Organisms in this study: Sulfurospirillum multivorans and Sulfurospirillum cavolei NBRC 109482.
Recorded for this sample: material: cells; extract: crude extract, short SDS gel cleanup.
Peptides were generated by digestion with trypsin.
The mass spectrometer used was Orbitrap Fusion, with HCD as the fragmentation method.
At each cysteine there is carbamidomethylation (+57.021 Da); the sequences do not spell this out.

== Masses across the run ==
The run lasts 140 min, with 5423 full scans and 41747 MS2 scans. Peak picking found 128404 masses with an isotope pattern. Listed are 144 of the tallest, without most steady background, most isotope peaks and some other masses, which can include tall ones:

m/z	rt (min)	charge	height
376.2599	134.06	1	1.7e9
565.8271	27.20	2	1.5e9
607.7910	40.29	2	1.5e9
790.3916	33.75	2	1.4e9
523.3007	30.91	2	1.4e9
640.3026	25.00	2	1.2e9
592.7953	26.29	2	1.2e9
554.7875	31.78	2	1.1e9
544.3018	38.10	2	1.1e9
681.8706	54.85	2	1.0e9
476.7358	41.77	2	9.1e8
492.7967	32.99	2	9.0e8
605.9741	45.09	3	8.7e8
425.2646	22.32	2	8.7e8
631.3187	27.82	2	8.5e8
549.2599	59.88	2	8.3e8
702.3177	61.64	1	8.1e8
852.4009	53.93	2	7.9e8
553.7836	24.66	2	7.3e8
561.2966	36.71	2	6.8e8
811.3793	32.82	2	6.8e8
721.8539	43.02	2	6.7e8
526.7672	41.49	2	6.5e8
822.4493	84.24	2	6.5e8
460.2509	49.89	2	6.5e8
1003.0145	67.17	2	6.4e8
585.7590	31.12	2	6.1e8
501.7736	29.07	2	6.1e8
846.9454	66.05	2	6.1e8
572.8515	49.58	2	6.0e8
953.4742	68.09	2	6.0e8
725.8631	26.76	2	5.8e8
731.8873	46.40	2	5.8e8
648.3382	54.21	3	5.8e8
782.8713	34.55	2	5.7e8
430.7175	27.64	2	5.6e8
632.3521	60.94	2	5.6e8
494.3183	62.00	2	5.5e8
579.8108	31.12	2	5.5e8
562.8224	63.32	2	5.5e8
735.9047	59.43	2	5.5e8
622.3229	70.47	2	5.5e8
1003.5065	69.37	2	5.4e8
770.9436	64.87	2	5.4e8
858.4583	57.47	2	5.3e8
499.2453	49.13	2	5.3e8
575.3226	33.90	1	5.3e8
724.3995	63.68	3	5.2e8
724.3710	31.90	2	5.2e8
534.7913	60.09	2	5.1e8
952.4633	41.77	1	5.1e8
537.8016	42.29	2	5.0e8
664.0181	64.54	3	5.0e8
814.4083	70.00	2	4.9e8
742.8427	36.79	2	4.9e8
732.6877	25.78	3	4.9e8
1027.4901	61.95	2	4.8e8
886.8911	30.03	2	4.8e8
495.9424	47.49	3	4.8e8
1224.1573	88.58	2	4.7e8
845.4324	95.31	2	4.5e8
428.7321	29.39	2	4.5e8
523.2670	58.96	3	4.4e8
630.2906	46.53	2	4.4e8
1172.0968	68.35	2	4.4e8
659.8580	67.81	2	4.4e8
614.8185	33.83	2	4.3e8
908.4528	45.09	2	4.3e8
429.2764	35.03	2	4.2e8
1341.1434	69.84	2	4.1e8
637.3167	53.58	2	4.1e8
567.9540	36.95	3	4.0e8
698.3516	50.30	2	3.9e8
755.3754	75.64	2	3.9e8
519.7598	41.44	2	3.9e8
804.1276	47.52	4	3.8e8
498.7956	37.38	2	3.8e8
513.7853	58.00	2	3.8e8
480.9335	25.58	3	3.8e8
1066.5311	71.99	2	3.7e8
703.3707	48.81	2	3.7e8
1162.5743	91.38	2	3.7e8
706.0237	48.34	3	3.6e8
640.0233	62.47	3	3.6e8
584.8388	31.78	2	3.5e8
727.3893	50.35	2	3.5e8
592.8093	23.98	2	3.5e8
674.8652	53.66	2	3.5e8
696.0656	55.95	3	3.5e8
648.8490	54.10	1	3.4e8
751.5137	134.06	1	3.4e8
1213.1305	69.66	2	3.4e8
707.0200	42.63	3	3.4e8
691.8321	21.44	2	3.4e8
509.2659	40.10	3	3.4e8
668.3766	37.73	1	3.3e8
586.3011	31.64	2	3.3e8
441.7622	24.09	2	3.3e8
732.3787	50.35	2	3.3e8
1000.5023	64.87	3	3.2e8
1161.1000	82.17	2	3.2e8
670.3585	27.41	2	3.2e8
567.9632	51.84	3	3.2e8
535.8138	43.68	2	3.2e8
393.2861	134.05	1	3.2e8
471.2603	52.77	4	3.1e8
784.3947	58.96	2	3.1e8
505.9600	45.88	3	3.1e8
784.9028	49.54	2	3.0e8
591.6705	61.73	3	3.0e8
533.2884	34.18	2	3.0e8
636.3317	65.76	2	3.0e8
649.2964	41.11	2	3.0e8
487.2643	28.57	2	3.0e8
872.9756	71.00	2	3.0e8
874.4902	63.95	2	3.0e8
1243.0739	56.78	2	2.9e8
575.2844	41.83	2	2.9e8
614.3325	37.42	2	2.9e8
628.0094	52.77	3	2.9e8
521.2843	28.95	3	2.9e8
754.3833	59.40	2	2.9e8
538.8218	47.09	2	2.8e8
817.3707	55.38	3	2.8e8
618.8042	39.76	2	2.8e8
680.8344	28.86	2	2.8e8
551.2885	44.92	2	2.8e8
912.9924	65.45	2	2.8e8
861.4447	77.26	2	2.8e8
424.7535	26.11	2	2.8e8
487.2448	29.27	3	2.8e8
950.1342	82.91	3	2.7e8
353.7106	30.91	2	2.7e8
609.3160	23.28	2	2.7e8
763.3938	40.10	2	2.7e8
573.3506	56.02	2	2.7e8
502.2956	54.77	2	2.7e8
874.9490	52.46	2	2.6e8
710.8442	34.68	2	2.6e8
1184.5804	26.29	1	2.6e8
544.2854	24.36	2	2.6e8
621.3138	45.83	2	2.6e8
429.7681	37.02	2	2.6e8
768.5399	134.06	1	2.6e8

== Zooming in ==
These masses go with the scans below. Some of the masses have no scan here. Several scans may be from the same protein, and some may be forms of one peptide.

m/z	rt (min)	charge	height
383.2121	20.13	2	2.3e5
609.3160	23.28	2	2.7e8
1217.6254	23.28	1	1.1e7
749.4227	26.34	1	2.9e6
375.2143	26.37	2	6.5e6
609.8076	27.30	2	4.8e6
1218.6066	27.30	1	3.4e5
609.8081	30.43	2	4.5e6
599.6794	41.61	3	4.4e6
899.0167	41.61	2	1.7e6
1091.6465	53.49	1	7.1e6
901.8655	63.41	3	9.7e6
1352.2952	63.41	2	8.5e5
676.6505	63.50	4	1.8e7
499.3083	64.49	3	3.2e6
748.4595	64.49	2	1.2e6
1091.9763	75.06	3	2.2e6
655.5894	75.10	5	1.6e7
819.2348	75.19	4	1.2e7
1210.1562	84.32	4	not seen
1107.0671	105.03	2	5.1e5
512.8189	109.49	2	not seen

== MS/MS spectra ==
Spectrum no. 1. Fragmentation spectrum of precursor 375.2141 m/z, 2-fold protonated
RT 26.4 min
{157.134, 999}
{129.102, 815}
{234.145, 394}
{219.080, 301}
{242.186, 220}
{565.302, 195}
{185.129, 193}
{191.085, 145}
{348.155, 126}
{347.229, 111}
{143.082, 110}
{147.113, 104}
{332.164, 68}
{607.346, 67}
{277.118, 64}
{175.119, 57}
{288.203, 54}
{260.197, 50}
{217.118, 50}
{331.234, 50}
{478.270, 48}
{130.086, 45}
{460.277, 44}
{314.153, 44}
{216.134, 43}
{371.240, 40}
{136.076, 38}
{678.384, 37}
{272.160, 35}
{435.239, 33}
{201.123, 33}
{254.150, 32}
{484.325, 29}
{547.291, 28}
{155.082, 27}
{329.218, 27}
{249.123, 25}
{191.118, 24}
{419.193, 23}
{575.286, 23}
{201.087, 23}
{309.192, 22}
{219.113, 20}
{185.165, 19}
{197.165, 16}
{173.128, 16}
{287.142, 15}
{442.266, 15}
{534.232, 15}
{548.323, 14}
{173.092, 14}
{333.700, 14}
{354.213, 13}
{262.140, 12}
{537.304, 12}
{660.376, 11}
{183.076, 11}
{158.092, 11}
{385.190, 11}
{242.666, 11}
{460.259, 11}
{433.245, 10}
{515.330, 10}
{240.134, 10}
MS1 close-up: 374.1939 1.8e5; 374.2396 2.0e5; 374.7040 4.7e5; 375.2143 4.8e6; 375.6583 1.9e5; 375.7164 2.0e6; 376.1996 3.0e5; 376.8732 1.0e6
Explained peaks:
  157.134 a2
  234.145 y2
  219.080 SM internal
  242.186 IK internal
  565.302 y5
  185.129 b2
  191.085 SM-CO internal
  347.229 y3
  332.164 LSM internal
  217.118 y2-NH3
  478.270 y4
  314.153 LSM-H2O internal
  216.134 y2-H2O
  678.384 y6
  272.160 b3
  201.123 LS internal
  254.150 b3-H2O
  547.291 y5-H2O
  329.218 y3-H2O
  173.128 LS-CO internal
  660.376 y6-H2O
  385.190 b4-H2O
  460.259 y4-H2O
Interpretation: ALSMIKS
Probability correct: 0.99

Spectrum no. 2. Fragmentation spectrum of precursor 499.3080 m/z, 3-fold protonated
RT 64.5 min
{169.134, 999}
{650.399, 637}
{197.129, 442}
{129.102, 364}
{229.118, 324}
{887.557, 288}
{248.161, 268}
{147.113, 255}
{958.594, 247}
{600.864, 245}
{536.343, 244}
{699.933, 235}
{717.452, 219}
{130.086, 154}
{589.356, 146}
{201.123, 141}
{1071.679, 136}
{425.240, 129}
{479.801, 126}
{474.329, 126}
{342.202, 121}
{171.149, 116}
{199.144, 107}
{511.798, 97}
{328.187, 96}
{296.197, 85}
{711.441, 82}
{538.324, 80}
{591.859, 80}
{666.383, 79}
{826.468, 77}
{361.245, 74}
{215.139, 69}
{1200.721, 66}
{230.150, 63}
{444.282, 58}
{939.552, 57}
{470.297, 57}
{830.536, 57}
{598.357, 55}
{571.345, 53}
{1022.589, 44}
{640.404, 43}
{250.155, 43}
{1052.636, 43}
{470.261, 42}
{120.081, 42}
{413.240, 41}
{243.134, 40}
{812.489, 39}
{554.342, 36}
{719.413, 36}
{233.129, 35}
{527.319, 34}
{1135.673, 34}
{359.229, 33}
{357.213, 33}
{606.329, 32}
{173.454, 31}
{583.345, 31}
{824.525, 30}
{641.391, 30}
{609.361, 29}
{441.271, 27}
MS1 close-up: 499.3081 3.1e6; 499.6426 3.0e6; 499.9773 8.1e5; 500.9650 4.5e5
Explained peaks:
  169.134 a2
  650.399 y12²⁺
  197.129 b2
  129.102 y1-H2O
  229.118 VE internal
  887.557 y8
  248.161 y2
  147.113 y1
  958.594 y9
  600.864 y11²⁺
  536.343 y10²⁺
  699.933 y13²⁺
  717.452 y6
  130.086 y1-NH3
  589.356 y5
  201.123 VE-CO internal
  1071.679 y10
  425.240 b4
  479.801 y9²⁺
  474.329 y4
  342.202 VEL internal
  171.149 VV-CO internal
  199.144 VV internal
  511.798 b10²⁺
  328.187 VVE internal
  296.197 b3
  538.324 b5
  591.859 y11-H2O²⁺
  666.383 b7
  361.245 y3
  215.139 LT internal
  1200.721 y11
  230.150 y2-H2O
  444.282 y8²⁺
  470.297 IKDI internal
  830.536 y7
  571.345 y5-H2O
  1022.589 b10
  413.240 VELA internal
  243.134 EL internal
  1135.673 b11
  359.229 y6²⁺
  357.213 IKD internal
  641.391 y12-H2O²⁺
  609.361 b6
  441.271 VVEL internal
Interpretation: PVVELAGIKDILTK
Probability correct: 0.99

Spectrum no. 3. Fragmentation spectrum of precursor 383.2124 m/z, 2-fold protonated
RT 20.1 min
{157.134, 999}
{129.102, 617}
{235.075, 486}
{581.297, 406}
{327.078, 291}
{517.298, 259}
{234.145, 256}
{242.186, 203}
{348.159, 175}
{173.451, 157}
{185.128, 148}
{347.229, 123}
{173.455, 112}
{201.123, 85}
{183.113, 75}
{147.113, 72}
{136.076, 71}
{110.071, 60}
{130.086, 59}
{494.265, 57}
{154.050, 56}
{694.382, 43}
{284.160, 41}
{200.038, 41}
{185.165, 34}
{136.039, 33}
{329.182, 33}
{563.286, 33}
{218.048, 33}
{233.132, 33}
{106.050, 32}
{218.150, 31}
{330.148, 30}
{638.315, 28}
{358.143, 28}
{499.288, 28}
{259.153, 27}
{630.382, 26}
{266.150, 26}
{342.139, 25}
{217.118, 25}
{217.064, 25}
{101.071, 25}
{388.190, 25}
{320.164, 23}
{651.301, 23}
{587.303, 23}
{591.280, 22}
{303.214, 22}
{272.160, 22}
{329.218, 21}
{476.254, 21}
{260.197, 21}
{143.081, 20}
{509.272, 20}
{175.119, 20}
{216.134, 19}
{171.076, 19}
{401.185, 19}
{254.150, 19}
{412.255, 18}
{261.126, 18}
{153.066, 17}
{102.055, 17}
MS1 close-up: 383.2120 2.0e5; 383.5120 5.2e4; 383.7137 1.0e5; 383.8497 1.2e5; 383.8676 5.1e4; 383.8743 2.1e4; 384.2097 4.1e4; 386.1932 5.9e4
Relative to scan 1, the neutral mass is about 16.00 Da heavier. The peaks in common include scan 1's b2, b3, y2 and y3. Shifted by that mass: scan 1's y4 to 494.265, y5 to 581.297, y6 to 694.382.
Explained peaks:
  157.134 a2
  581.297 y5
  517.298 y5-CH4SO
  234.145 y2
  348.159 LSM(+15.99) internal
  185.128 b2
  347.229 y3
  494.265 y4
  694.382 y6
  563.286 y5-H2O
  106.050 y1
  330.148 LSM(+15.99)-H2O internal
  630.382 y6-CH4SO
  217.118 y2-NH3
  272.160 b3
  329.218 y3-H2O
  476.254 y4-H2O
  216.134 y2-H2O
  401.185 b4-H2O
  254.150 b3-H2O
Interpretation: ALSM(+15.99)IKS
Probability correct: 0.99

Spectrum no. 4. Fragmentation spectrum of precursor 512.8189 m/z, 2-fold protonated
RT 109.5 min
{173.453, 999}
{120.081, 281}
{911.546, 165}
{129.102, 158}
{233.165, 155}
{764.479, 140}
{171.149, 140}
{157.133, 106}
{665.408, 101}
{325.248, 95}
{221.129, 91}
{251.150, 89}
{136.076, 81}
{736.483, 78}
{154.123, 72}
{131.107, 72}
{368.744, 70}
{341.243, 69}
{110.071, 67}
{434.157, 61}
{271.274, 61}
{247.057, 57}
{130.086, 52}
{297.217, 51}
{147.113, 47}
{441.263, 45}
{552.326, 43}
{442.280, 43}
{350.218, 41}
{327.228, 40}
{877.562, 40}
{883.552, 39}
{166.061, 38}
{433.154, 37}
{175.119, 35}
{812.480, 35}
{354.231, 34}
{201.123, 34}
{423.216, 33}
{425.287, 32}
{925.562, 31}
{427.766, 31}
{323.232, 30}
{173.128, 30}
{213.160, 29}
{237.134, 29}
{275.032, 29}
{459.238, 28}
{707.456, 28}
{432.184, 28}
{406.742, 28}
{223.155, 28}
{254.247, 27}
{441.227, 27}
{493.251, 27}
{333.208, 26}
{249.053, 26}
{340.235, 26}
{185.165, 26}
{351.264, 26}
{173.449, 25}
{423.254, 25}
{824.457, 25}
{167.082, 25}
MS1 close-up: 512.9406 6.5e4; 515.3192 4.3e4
Explained peaks:
  120.081 immonium F
  129.102 y1-H2O
  136.076 immonium Y
  130.086 y1-NH3
  147.113 y1
  877.562 y7
  354.231 y5²⁺
  707.456 y5
Interpretation: FVAKRYIK
Probability correct: 0.65
Other contenders: none of these, 0.35

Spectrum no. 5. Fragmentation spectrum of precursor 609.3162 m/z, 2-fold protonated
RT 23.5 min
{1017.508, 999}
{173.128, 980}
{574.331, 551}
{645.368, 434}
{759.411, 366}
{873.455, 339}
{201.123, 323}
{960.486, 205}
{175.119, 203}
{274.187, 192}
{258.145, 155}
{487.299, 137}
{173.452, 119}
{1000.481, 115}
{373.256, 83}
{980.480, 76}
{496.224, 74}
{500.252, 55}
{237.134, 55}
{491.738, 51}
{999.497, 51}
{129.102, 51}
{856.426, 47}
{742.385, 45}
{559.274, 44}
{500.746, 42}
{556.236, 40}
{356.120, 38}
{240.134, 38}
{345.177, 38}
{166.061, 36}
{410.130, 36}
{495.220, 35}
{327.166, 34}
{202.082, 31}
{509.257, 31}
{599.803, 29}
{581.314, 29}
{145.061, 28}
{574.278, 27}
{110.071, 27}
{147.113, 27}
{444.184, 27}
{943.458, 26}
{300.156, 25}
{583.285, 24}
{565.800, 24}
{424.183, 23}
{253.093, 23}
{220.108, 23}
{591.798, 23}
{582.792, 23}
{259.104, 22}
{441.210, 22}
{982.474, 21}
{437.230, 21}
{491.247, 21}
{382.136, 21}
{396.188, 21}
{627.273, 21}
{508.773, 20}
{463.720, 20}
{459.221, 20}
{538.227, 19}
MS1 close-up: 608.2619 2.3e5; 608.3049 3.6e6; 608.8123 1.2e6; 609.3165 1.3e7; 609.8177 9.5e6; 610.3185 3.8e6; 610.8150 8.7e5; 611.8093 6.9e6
Explained peaks:
  1017.508 y10
  173.128 a2
  574.331 y5
  645.368 y6
  759.411 y7
  873.455 y8
  201.123 b2
  960.486 y9
  175.119 y1
  274.187 y2
  258.145 b3
  487.299 y4
  1000.481 y10-NH3
  373.256 y3
  500.252 y10-H2O²⁺
  999.497 y10-H2O
  856.426 y8-NH3
  742.385 y7-NH3
  500.746 y10-NH3²⁺
  556.236 b6-NH3
  240.134 b3-H2O
  345.177 b4
  327.166 b4-H2O
  202.082 SN internal
  509.257 y10²⁺
  145.061 GS internal
  943.458 y9-NH3
  565.800 y11²⁺
  259.104 GSN internal
  441.210 b5-H2O
  437.230 y8²⁺
  627.273 b7-NH3
  459.221 b5
Interpretation: SLGSNNASNVVR
Probability correct: 0.99

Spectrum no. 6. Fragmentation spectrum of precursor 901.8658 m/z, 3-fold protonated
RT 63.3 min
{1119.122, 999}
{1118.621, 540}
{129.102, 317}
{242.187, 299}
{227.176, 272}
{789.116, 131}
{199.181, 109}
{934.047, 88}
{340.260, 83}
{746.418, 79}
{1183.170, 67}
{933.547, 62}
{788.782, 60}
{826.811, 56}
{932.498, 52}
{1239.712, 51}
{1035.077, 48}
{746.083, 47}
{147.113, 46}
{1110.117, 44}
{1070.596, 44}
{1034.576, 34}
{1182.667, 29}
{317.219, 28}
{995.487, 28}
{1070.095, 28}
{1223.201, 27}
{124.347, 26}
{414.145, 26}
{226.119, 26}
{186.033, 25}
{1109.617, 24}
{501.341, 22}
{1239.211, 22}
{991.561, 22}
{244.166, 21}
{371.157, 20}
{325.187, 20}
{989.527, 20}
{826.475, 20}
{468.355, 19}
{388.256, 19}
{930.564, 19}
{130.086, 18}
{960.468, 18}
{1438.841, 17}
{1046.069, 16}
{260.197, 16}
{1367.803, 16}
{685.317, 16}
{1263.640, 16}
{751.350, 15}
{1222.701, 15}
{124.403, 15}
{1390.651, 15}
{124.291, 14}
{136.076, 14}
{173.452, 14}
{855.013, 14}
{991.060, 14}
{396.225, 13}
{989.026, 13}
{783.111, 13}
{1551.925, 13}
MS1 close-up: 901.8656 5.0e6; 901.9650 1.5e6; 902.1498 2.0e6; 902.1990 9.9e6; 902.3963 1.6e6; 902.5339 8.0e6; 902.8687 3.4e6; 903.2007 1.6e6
Explained peaks:
  1119.122 y24²⁺+i
  1118.621 y24²⁺
  129.102 y1-H2O
  242.187 y2-H2O
  227.176 b2
  789.116 y25³⁺+i
  199.181 a2
  934.047 y20²⁺+i
  340.260 b3
  1183.170 y25²⁺+i
  933.547 y20²⁺
  788.782 y25³⁺
  826.811 y26³⁺+i
  1239.712 y26²⁺+i
  1035.077 y22²⁺+i
  147.113 y1
  1110.117 y24-NH3²⁺
  1070.596 y23²⁺+i
  1034.576 y22²⁺
  1182.667 y25²⁺
  317.219 y3
  1070.095 y23²⁺
  1223.201 b26²⁺+i
  1109.617 y24-H2O²⁺
  501.341 y5
  1239.211 y26²⁺
  991.561 y21²⁺+i
  371.157 PASD internal
  826.475 y26³⁺
  468.355 b4
  388.256 y4
  130.086 y1-NH3
  1438.841 y15
  260.197 y2
  1367.803 y14
  1222.701 b26²⁺
  991.060 y21²⁺
  1551.925 y16
Interpretation: IILKPASDGTGVIAGGATRPVVELAGIK
Probability correct: 0.99

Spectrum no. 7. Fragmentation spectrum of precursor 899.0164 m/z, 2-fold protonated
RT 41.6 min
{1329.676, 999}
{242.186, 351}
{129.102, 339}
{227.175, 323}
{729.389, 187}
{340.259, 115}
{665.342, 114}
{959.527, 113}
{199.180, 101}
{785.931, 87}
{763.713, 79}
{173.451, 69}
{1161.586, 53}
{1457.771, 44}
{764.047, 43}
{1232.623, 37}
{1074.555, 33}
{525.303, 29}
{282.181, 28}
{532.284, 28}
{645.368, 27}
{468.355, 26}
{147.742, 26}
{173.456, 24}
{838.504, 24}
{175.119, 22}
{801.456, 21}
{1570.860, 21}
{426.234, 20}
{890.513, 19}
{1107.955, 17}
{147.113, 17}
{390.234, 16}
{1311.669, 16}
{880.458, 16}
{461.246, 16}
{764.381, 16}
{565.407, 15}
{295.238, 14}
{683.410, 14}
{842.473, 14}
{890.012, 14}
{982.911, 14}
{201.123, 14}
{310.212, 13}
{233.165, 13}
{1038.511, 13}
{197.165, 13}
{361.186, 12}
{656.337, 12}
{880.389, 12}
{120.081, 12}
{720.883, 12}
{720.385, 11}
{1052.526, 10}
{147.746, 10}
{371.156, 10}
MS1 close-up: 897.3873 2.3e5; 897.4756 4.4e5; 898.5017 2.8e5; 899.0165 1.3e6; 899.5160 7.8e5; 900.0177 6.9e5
Relative to scan 6, this peptide measures about 906.56 Da lighter. Shared peaks include scan 6's b2, b3 and b4. Shifted by that mass, divided by the ion's charge: scan 6's y14 to 461.246 (y5 here), y15 to 532.284 (y6 here), y16 to 645.368 (y7 here), y24²⁺ to 665.342 (y15²⁺ here), y25²⁺ to 729.389 (y16²⁺ here).
Explained peaks:
  1329.676 y15
  242.186 LK internal
  227.175 b2
  729.389 y16²⁺
  340.259 b3
  665.342 y15²⁺
  959.527 y11
  199.180 a2
  785.931 y17²⁺
  1161.586 y13
  1457.771 y16
  1232.623 y14
  1074.555 y12
  532.284 y6
  645.368 y7
  468.355 b4
  838.504 b8
  175.119 y1
  801.456 y9
  1570.860 y17
  890.513 parent-H2O²⁺+i
  1311.669 y15-H2O
  461.246 y5
  565.407 b5
  842.473 y18²⁺
  890.012 parent-H2O²⁺
  656.337 y15-H2O²⁺
  720.883 y16-H2O²⁺+i
  720.385 y16-H2O²⁺
  371.156 PASD internal
Interpretation: IILKPASDGTGVIAGGATR
Probability correct: 0.99

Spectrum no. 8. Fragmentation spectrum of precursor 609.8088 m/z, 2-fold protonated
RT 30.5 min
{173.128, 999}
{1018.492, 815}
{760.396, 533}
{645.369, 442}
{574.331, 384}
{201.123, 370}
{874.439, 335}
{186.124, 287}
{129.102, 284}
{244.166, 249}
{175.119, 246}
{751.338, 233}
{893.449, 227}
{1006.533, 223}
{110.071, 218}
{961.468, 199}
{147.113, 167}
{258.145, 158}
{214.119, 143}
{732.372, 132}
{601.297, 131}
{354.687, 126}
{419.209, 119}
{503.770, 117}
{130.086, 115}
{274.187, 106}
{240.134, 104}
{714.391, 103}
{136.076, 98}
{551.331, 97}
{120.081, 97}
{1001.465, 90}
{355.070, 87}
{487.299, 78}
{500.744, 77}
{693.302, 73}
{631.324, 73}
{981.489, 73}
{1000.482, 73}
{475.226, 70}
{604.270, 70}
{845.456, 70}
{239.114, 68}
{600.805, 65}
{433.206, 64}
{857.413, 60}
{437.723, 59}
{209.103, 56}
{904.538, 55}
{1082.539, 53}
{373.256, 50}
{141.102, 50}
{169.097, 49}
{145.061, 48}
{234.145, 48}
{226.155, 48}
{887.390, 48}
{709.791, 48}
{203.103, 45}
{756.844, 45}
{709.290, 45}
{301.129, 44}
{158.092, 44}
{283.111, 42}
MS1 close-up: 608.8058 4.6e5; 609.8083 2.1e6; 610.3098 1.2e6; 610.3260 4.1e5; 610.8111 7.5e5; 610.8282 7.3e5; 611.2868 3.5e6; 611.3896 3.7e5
Against scan 5, the neutral mass is about 0.99 Da heavier. The peaks in common include scan 5's b2, b3, y1, y2, y3, y4, y5 and y6. Shifted by that mass, divided by the ion's charge: that scan's y7 to 760.396, y8 to 874.439, y8²⁺ to 437.723, y9 to 961.468, y10 to 1018.492.
Explained peaks:
  173.128 a2
  1018.492 y10
  760.396 y7
  645.369 y6
  574.331 y5
  201.123 b2
  874.439 y8
  186.124 NV-CO internal
  175.119 y1
  961.468 y9
  258.145 b3
  214.119 NV internal
  601.297 parent-NH3²⁺
  274.187 y2
  240.134 b3-H2O
  1001.465 y10-NH3
  487.299 y4
  500.744 y10-H2O²⁺
  1000.482 y10-H2O
  600.805 parent-H2O²⁺
  857.413 y8-NH3
  437.723 y8²⁺
  373.256 y3
  145.061 GS internal
  158.092 y1-NH3
Interpretation: SLGSNN(+0.98)ASNVVR
Probability correct: 0.99

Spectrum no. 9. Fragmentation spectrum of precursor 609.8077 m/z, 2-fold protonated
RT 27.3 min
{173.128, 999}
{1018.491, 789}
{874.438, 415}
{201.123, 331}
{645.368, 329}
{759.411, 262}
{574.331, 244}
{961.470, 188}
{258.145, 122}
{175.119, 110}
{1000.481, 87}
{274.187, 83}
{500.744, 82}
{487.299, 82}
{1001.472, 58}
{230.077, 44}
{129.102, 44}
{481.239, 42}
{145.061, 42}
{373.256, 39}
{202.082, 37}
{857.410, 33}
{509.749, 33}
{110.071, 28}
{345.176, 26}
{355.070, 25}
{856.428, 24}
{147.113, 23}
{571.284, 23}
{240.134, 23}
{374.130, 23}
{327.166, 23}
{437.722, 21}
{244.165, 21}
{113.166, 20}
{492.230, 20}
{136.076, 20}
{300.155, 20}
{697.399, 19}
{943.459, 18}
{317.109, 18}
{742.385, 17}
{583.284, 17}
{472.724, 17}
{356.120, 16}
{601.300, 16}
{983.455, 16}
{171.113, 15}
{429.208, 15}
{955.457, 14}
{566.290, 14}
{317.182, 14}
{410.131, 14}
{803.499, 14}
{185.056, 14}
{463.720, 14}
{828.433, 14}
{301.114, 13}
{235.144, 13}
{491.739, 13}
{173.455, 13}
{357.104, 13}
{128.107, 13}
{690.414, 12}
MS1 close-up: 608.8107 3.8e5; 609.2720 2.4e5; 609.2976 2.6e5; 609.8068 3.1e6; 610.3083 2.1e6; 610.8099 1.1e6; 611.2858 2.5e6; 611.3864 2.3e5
Same precursor as scan 8, but 3 min earlier. A modification may sit on another residue here, which would move the fragments between the two sites. Recurring here: scan 8's y3, y4, y5, y6, y8, y8²⁺, y9 and y10.
Explained peaks:
  173.128 a2
  1018.491 y10
  874.438 y8
  201.123 b2
  645.368 y6
  759.411 y7
  574.331 y5
  961.470 y9
  258.145 b3
  175.119 y1
  1000.481 y10-H2O
  274.187 y2
  500.744 y10-H2O²⁺
  487.299 y4
  1001.472 y10-NH3
  230.077 N(+0.98)N internal
  481.239 y9²⁺
  145.061 GS internal
  373.256 y3
  202.082 SN internal
  857.410 y8-NH3
  509.749 y10²⁺
  345.176 b4
  856.428 y8-H2O
  240.134 b3-H2O
  374.130 GSN(+0.98)N internal
  327.166 b4-H2O
  437.722 y8²⁺
  943.459 y9-H2O
  317.109 SN(+0.98)N internal
  742.385 y7-NH3
  472.724 y9-NH3²⁺
  601.300 parent-NH3²⁺
  171.113 LG internal
  429.208 y8-NH3²⁺
  566.290 y11²⁺
  317.182 a4
  301.114 N(+0.98)NA internal
Interpretation: SLGSN(+0.98)NASNVVR
Probability correct: 0.99

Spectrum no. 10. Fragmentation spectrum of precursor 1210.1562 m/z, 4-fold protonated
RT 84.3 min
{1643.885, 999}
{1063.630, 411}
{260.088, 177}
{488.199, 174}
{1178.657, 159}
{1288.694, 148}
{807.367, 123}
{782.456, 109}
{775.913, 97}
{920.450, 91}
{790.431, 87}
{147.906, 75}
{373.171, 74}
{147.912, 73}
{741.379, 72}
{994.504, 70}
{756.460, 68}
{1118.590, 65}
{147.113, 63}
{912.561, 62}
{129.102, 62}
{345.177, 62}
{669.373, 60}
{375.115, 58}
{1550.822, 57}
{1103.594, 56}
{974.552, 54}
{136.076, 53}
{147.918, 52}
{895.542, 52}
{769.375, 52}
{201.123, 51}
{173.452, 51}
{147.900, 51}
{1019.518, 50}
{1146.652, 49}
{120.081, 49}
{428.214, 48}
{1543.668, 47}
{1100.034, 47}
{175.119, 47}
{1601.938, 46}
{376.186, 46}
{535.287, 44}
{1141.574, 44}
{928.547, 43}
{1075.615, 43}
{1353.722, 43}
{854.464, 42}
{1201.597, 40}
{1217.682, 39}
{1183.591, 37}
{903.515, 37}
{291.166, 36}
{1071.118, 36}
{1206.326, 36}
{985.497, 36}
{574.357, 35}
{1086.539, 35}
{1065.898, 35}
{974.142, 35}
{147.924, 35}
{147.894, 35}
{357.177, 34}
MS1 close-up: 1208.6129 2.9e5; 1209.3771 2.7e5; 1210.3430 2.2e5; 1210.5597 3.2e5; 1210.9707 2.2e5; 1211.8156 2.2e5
Explained peaks: nothing assigned
Interpretation: none found

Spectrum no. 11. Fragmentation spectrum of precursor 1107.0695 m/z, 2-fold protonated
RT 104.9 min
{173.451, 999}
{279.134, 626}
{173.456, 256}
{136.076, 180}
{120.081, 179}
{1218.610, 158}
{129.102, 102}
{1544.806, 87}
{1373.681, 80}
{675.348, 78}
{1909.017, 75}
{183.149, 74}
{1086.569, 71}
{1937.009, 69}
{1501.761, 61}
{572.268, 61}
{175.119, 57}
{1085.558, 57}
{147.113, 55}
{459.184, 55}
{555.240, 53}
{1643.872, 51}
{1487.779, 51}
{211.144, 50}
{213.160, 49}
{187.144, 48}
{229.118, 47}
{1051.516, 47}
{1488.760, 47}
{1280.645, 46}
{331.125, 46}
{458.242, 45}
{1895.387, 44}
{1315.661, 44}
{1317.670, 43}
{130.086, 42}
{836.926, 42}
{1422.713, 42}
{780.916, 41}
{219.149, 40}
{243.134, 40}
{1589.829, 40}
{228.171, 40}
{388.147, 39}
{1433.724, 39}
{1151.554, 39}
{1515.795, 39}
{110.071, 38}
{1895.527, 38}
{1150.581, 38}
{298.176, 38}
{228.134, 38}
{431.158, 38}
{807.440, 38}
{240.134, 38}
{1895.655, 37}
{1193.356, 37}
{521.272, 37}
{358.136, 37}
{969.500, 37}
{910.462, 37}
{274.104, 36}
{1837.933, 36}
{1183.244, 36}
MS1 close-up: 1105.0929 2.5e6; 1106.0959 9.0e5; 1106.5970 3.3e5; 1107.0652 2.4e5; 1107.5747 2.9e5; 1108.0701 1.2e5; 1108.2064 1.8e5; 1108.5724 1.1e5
Explained peaks: nothing assigned
Interpretation: no reliable match

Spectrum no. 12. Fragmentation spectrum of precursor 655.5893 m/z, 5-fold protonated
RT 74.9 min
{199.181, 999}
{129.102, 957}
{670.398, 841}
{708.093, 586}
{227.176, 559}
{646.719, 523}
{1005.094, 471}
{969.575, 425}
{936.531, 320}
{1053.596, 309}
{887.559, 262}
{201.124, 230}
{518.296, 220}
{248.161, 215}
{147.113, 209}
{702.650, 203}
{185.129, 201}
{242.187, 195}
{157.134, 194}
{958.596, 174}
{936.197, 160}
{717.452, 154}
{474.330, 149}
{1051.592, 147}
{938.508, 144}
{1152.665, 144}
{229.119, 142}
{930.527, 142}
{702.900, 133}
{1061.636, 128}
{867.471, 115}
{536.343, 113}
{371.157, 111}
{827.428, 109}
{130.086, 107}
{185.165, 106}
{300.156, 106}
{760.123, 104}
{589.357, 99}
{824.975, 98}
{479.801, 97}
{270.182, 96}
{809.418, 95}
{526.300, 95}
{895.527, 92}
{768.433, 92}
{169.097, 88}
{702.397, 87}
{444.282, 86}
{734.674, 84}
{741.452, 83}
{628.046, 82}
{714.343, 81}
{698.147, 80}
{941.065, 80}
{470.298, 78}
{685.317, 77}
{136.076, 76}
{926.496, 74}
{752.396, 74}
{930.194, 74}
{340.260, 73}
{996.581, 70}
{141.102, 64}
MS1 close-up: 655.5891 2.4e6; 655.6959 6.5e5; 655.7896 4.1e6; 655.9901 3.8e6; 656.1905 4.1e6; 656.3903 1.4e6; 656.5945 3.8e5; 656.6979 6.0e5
Relative to scan 6, the neutral mass is about 570.33 Da heavier. Shared peaks include scan 6's b2, b3 and y1. Shifted by that mass: scan 6's y3 to 887.559 (y8 here), y4 to 958.596 (y9 here).
Explained peaks:
  199.181 a2
  129.102 y1-H2O
  670.398 y20³⁺
  708.093 y21³⁺
  227.176 b2
  646.719 y19³⁺
  1005.094 y20²⁺
  969.575 y19²⁺
  936.531 y29³⁺+i
  1053.596 b11
  887.559 y8
  201.124 VE-CO internal
  518.296 b11-H2O²⁺
  248.161 y2
  147.113 y1
  185.129 IA internal
  242.187 LK internal
  157.134 IA-CO internal
  958.596 y9
  936.197 y29³⁺
  717.452 y6
  474.330 y4
  1152.665 b12
  229.119 VE internal
  1061.636 y21²⁺
  536.343 y10²⁺
  371.157 PASD internal
  130.086 y1-NH3
  760.123 y23³⁺
  589.357 y5
  479.801 y9²⁺
  270.182 GVI internal
  895.527 b9
  169.097 PA internal
  444.282 y8²⁺
  941.065 y18²⁺
  470.298 IKDI internal
  340.260 b3
  996.581 b10
  141.102 PA-CO internal
Interpretation: IILKPASDGTGVIAGGATRPVVELAGIKDILTK
Probability correct: 0.99

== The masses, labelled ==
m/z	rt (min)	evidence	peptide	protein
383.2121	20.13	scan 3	ALSM(+15.99)IKS	rpsE
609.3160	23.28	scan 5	SLGSNNASNVVR	rpsE
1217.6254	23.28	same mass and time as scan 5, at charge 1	SLGSNNASNVVR	rpsE
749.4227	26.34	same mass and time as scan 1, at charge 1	ALSMIKS	rpsE
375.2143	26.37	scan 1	ALSMIKS	rpsE
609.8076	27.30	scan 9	SLGSN(+0.98)NASNVVR	rpsE
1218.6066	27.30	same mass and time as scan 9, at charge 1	SLGSN(+0.98)NASNVVR	rpsE
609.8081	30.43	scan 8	SLGSNN(+0.98)ASNVVR	rpsE
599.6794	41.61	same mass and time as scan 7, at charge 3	IILKPASDGTGVIAGGATR	rpsE
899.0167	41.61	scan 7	IILKPASDGTGVIAGGATR	rpsE
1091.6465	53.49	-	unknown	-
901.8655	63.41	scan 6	IILKPASDGTGVIAGGATRPVVELAGIK	rpsE
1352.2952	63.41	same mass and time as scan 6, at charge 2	IILKPASDGTGVIAGGATRPVVELAGIK	rpsE
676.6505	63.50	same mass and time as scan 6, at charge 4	IILKPASDGTGVIAGGATRPVVELAGIK	rpsE
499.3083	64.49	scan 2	PVVELAGIKDILTK	rpsE
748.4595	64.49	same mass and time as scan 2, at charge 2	PVVELAGIKDILTK	rpsE
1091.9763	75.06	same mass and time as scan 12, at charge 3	IILKPASDGTGVIAGGATRPVVELAGIKDILTK	rpsE
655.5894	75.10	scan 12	IILKPASDGTGVIAGGATRPVVELAGIKDILTK	rpsE
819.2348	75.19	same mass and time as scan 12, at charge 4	IILKPASDGTGVIAGGATRPVVELAGIKDILTK	rpsE
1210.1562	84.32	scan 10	unknown	-
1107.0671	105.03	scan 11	unknown	-
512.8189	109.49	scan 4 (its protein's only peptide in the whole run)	FVAKRYIK (uncertain)	Mechanosensitive ion channel (A0AA86DY97), if the peptide is right (rests on one peptide)

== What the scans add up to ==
- Scans 1, 2, 3, 5, 6, 7, 8, 9 and 12: 6 peptides of Small ribosomal subunit protein uS5 (rpsE, A0AA86DZ31). These scans cover residues 92-136 and 141-147 of its 147 residues.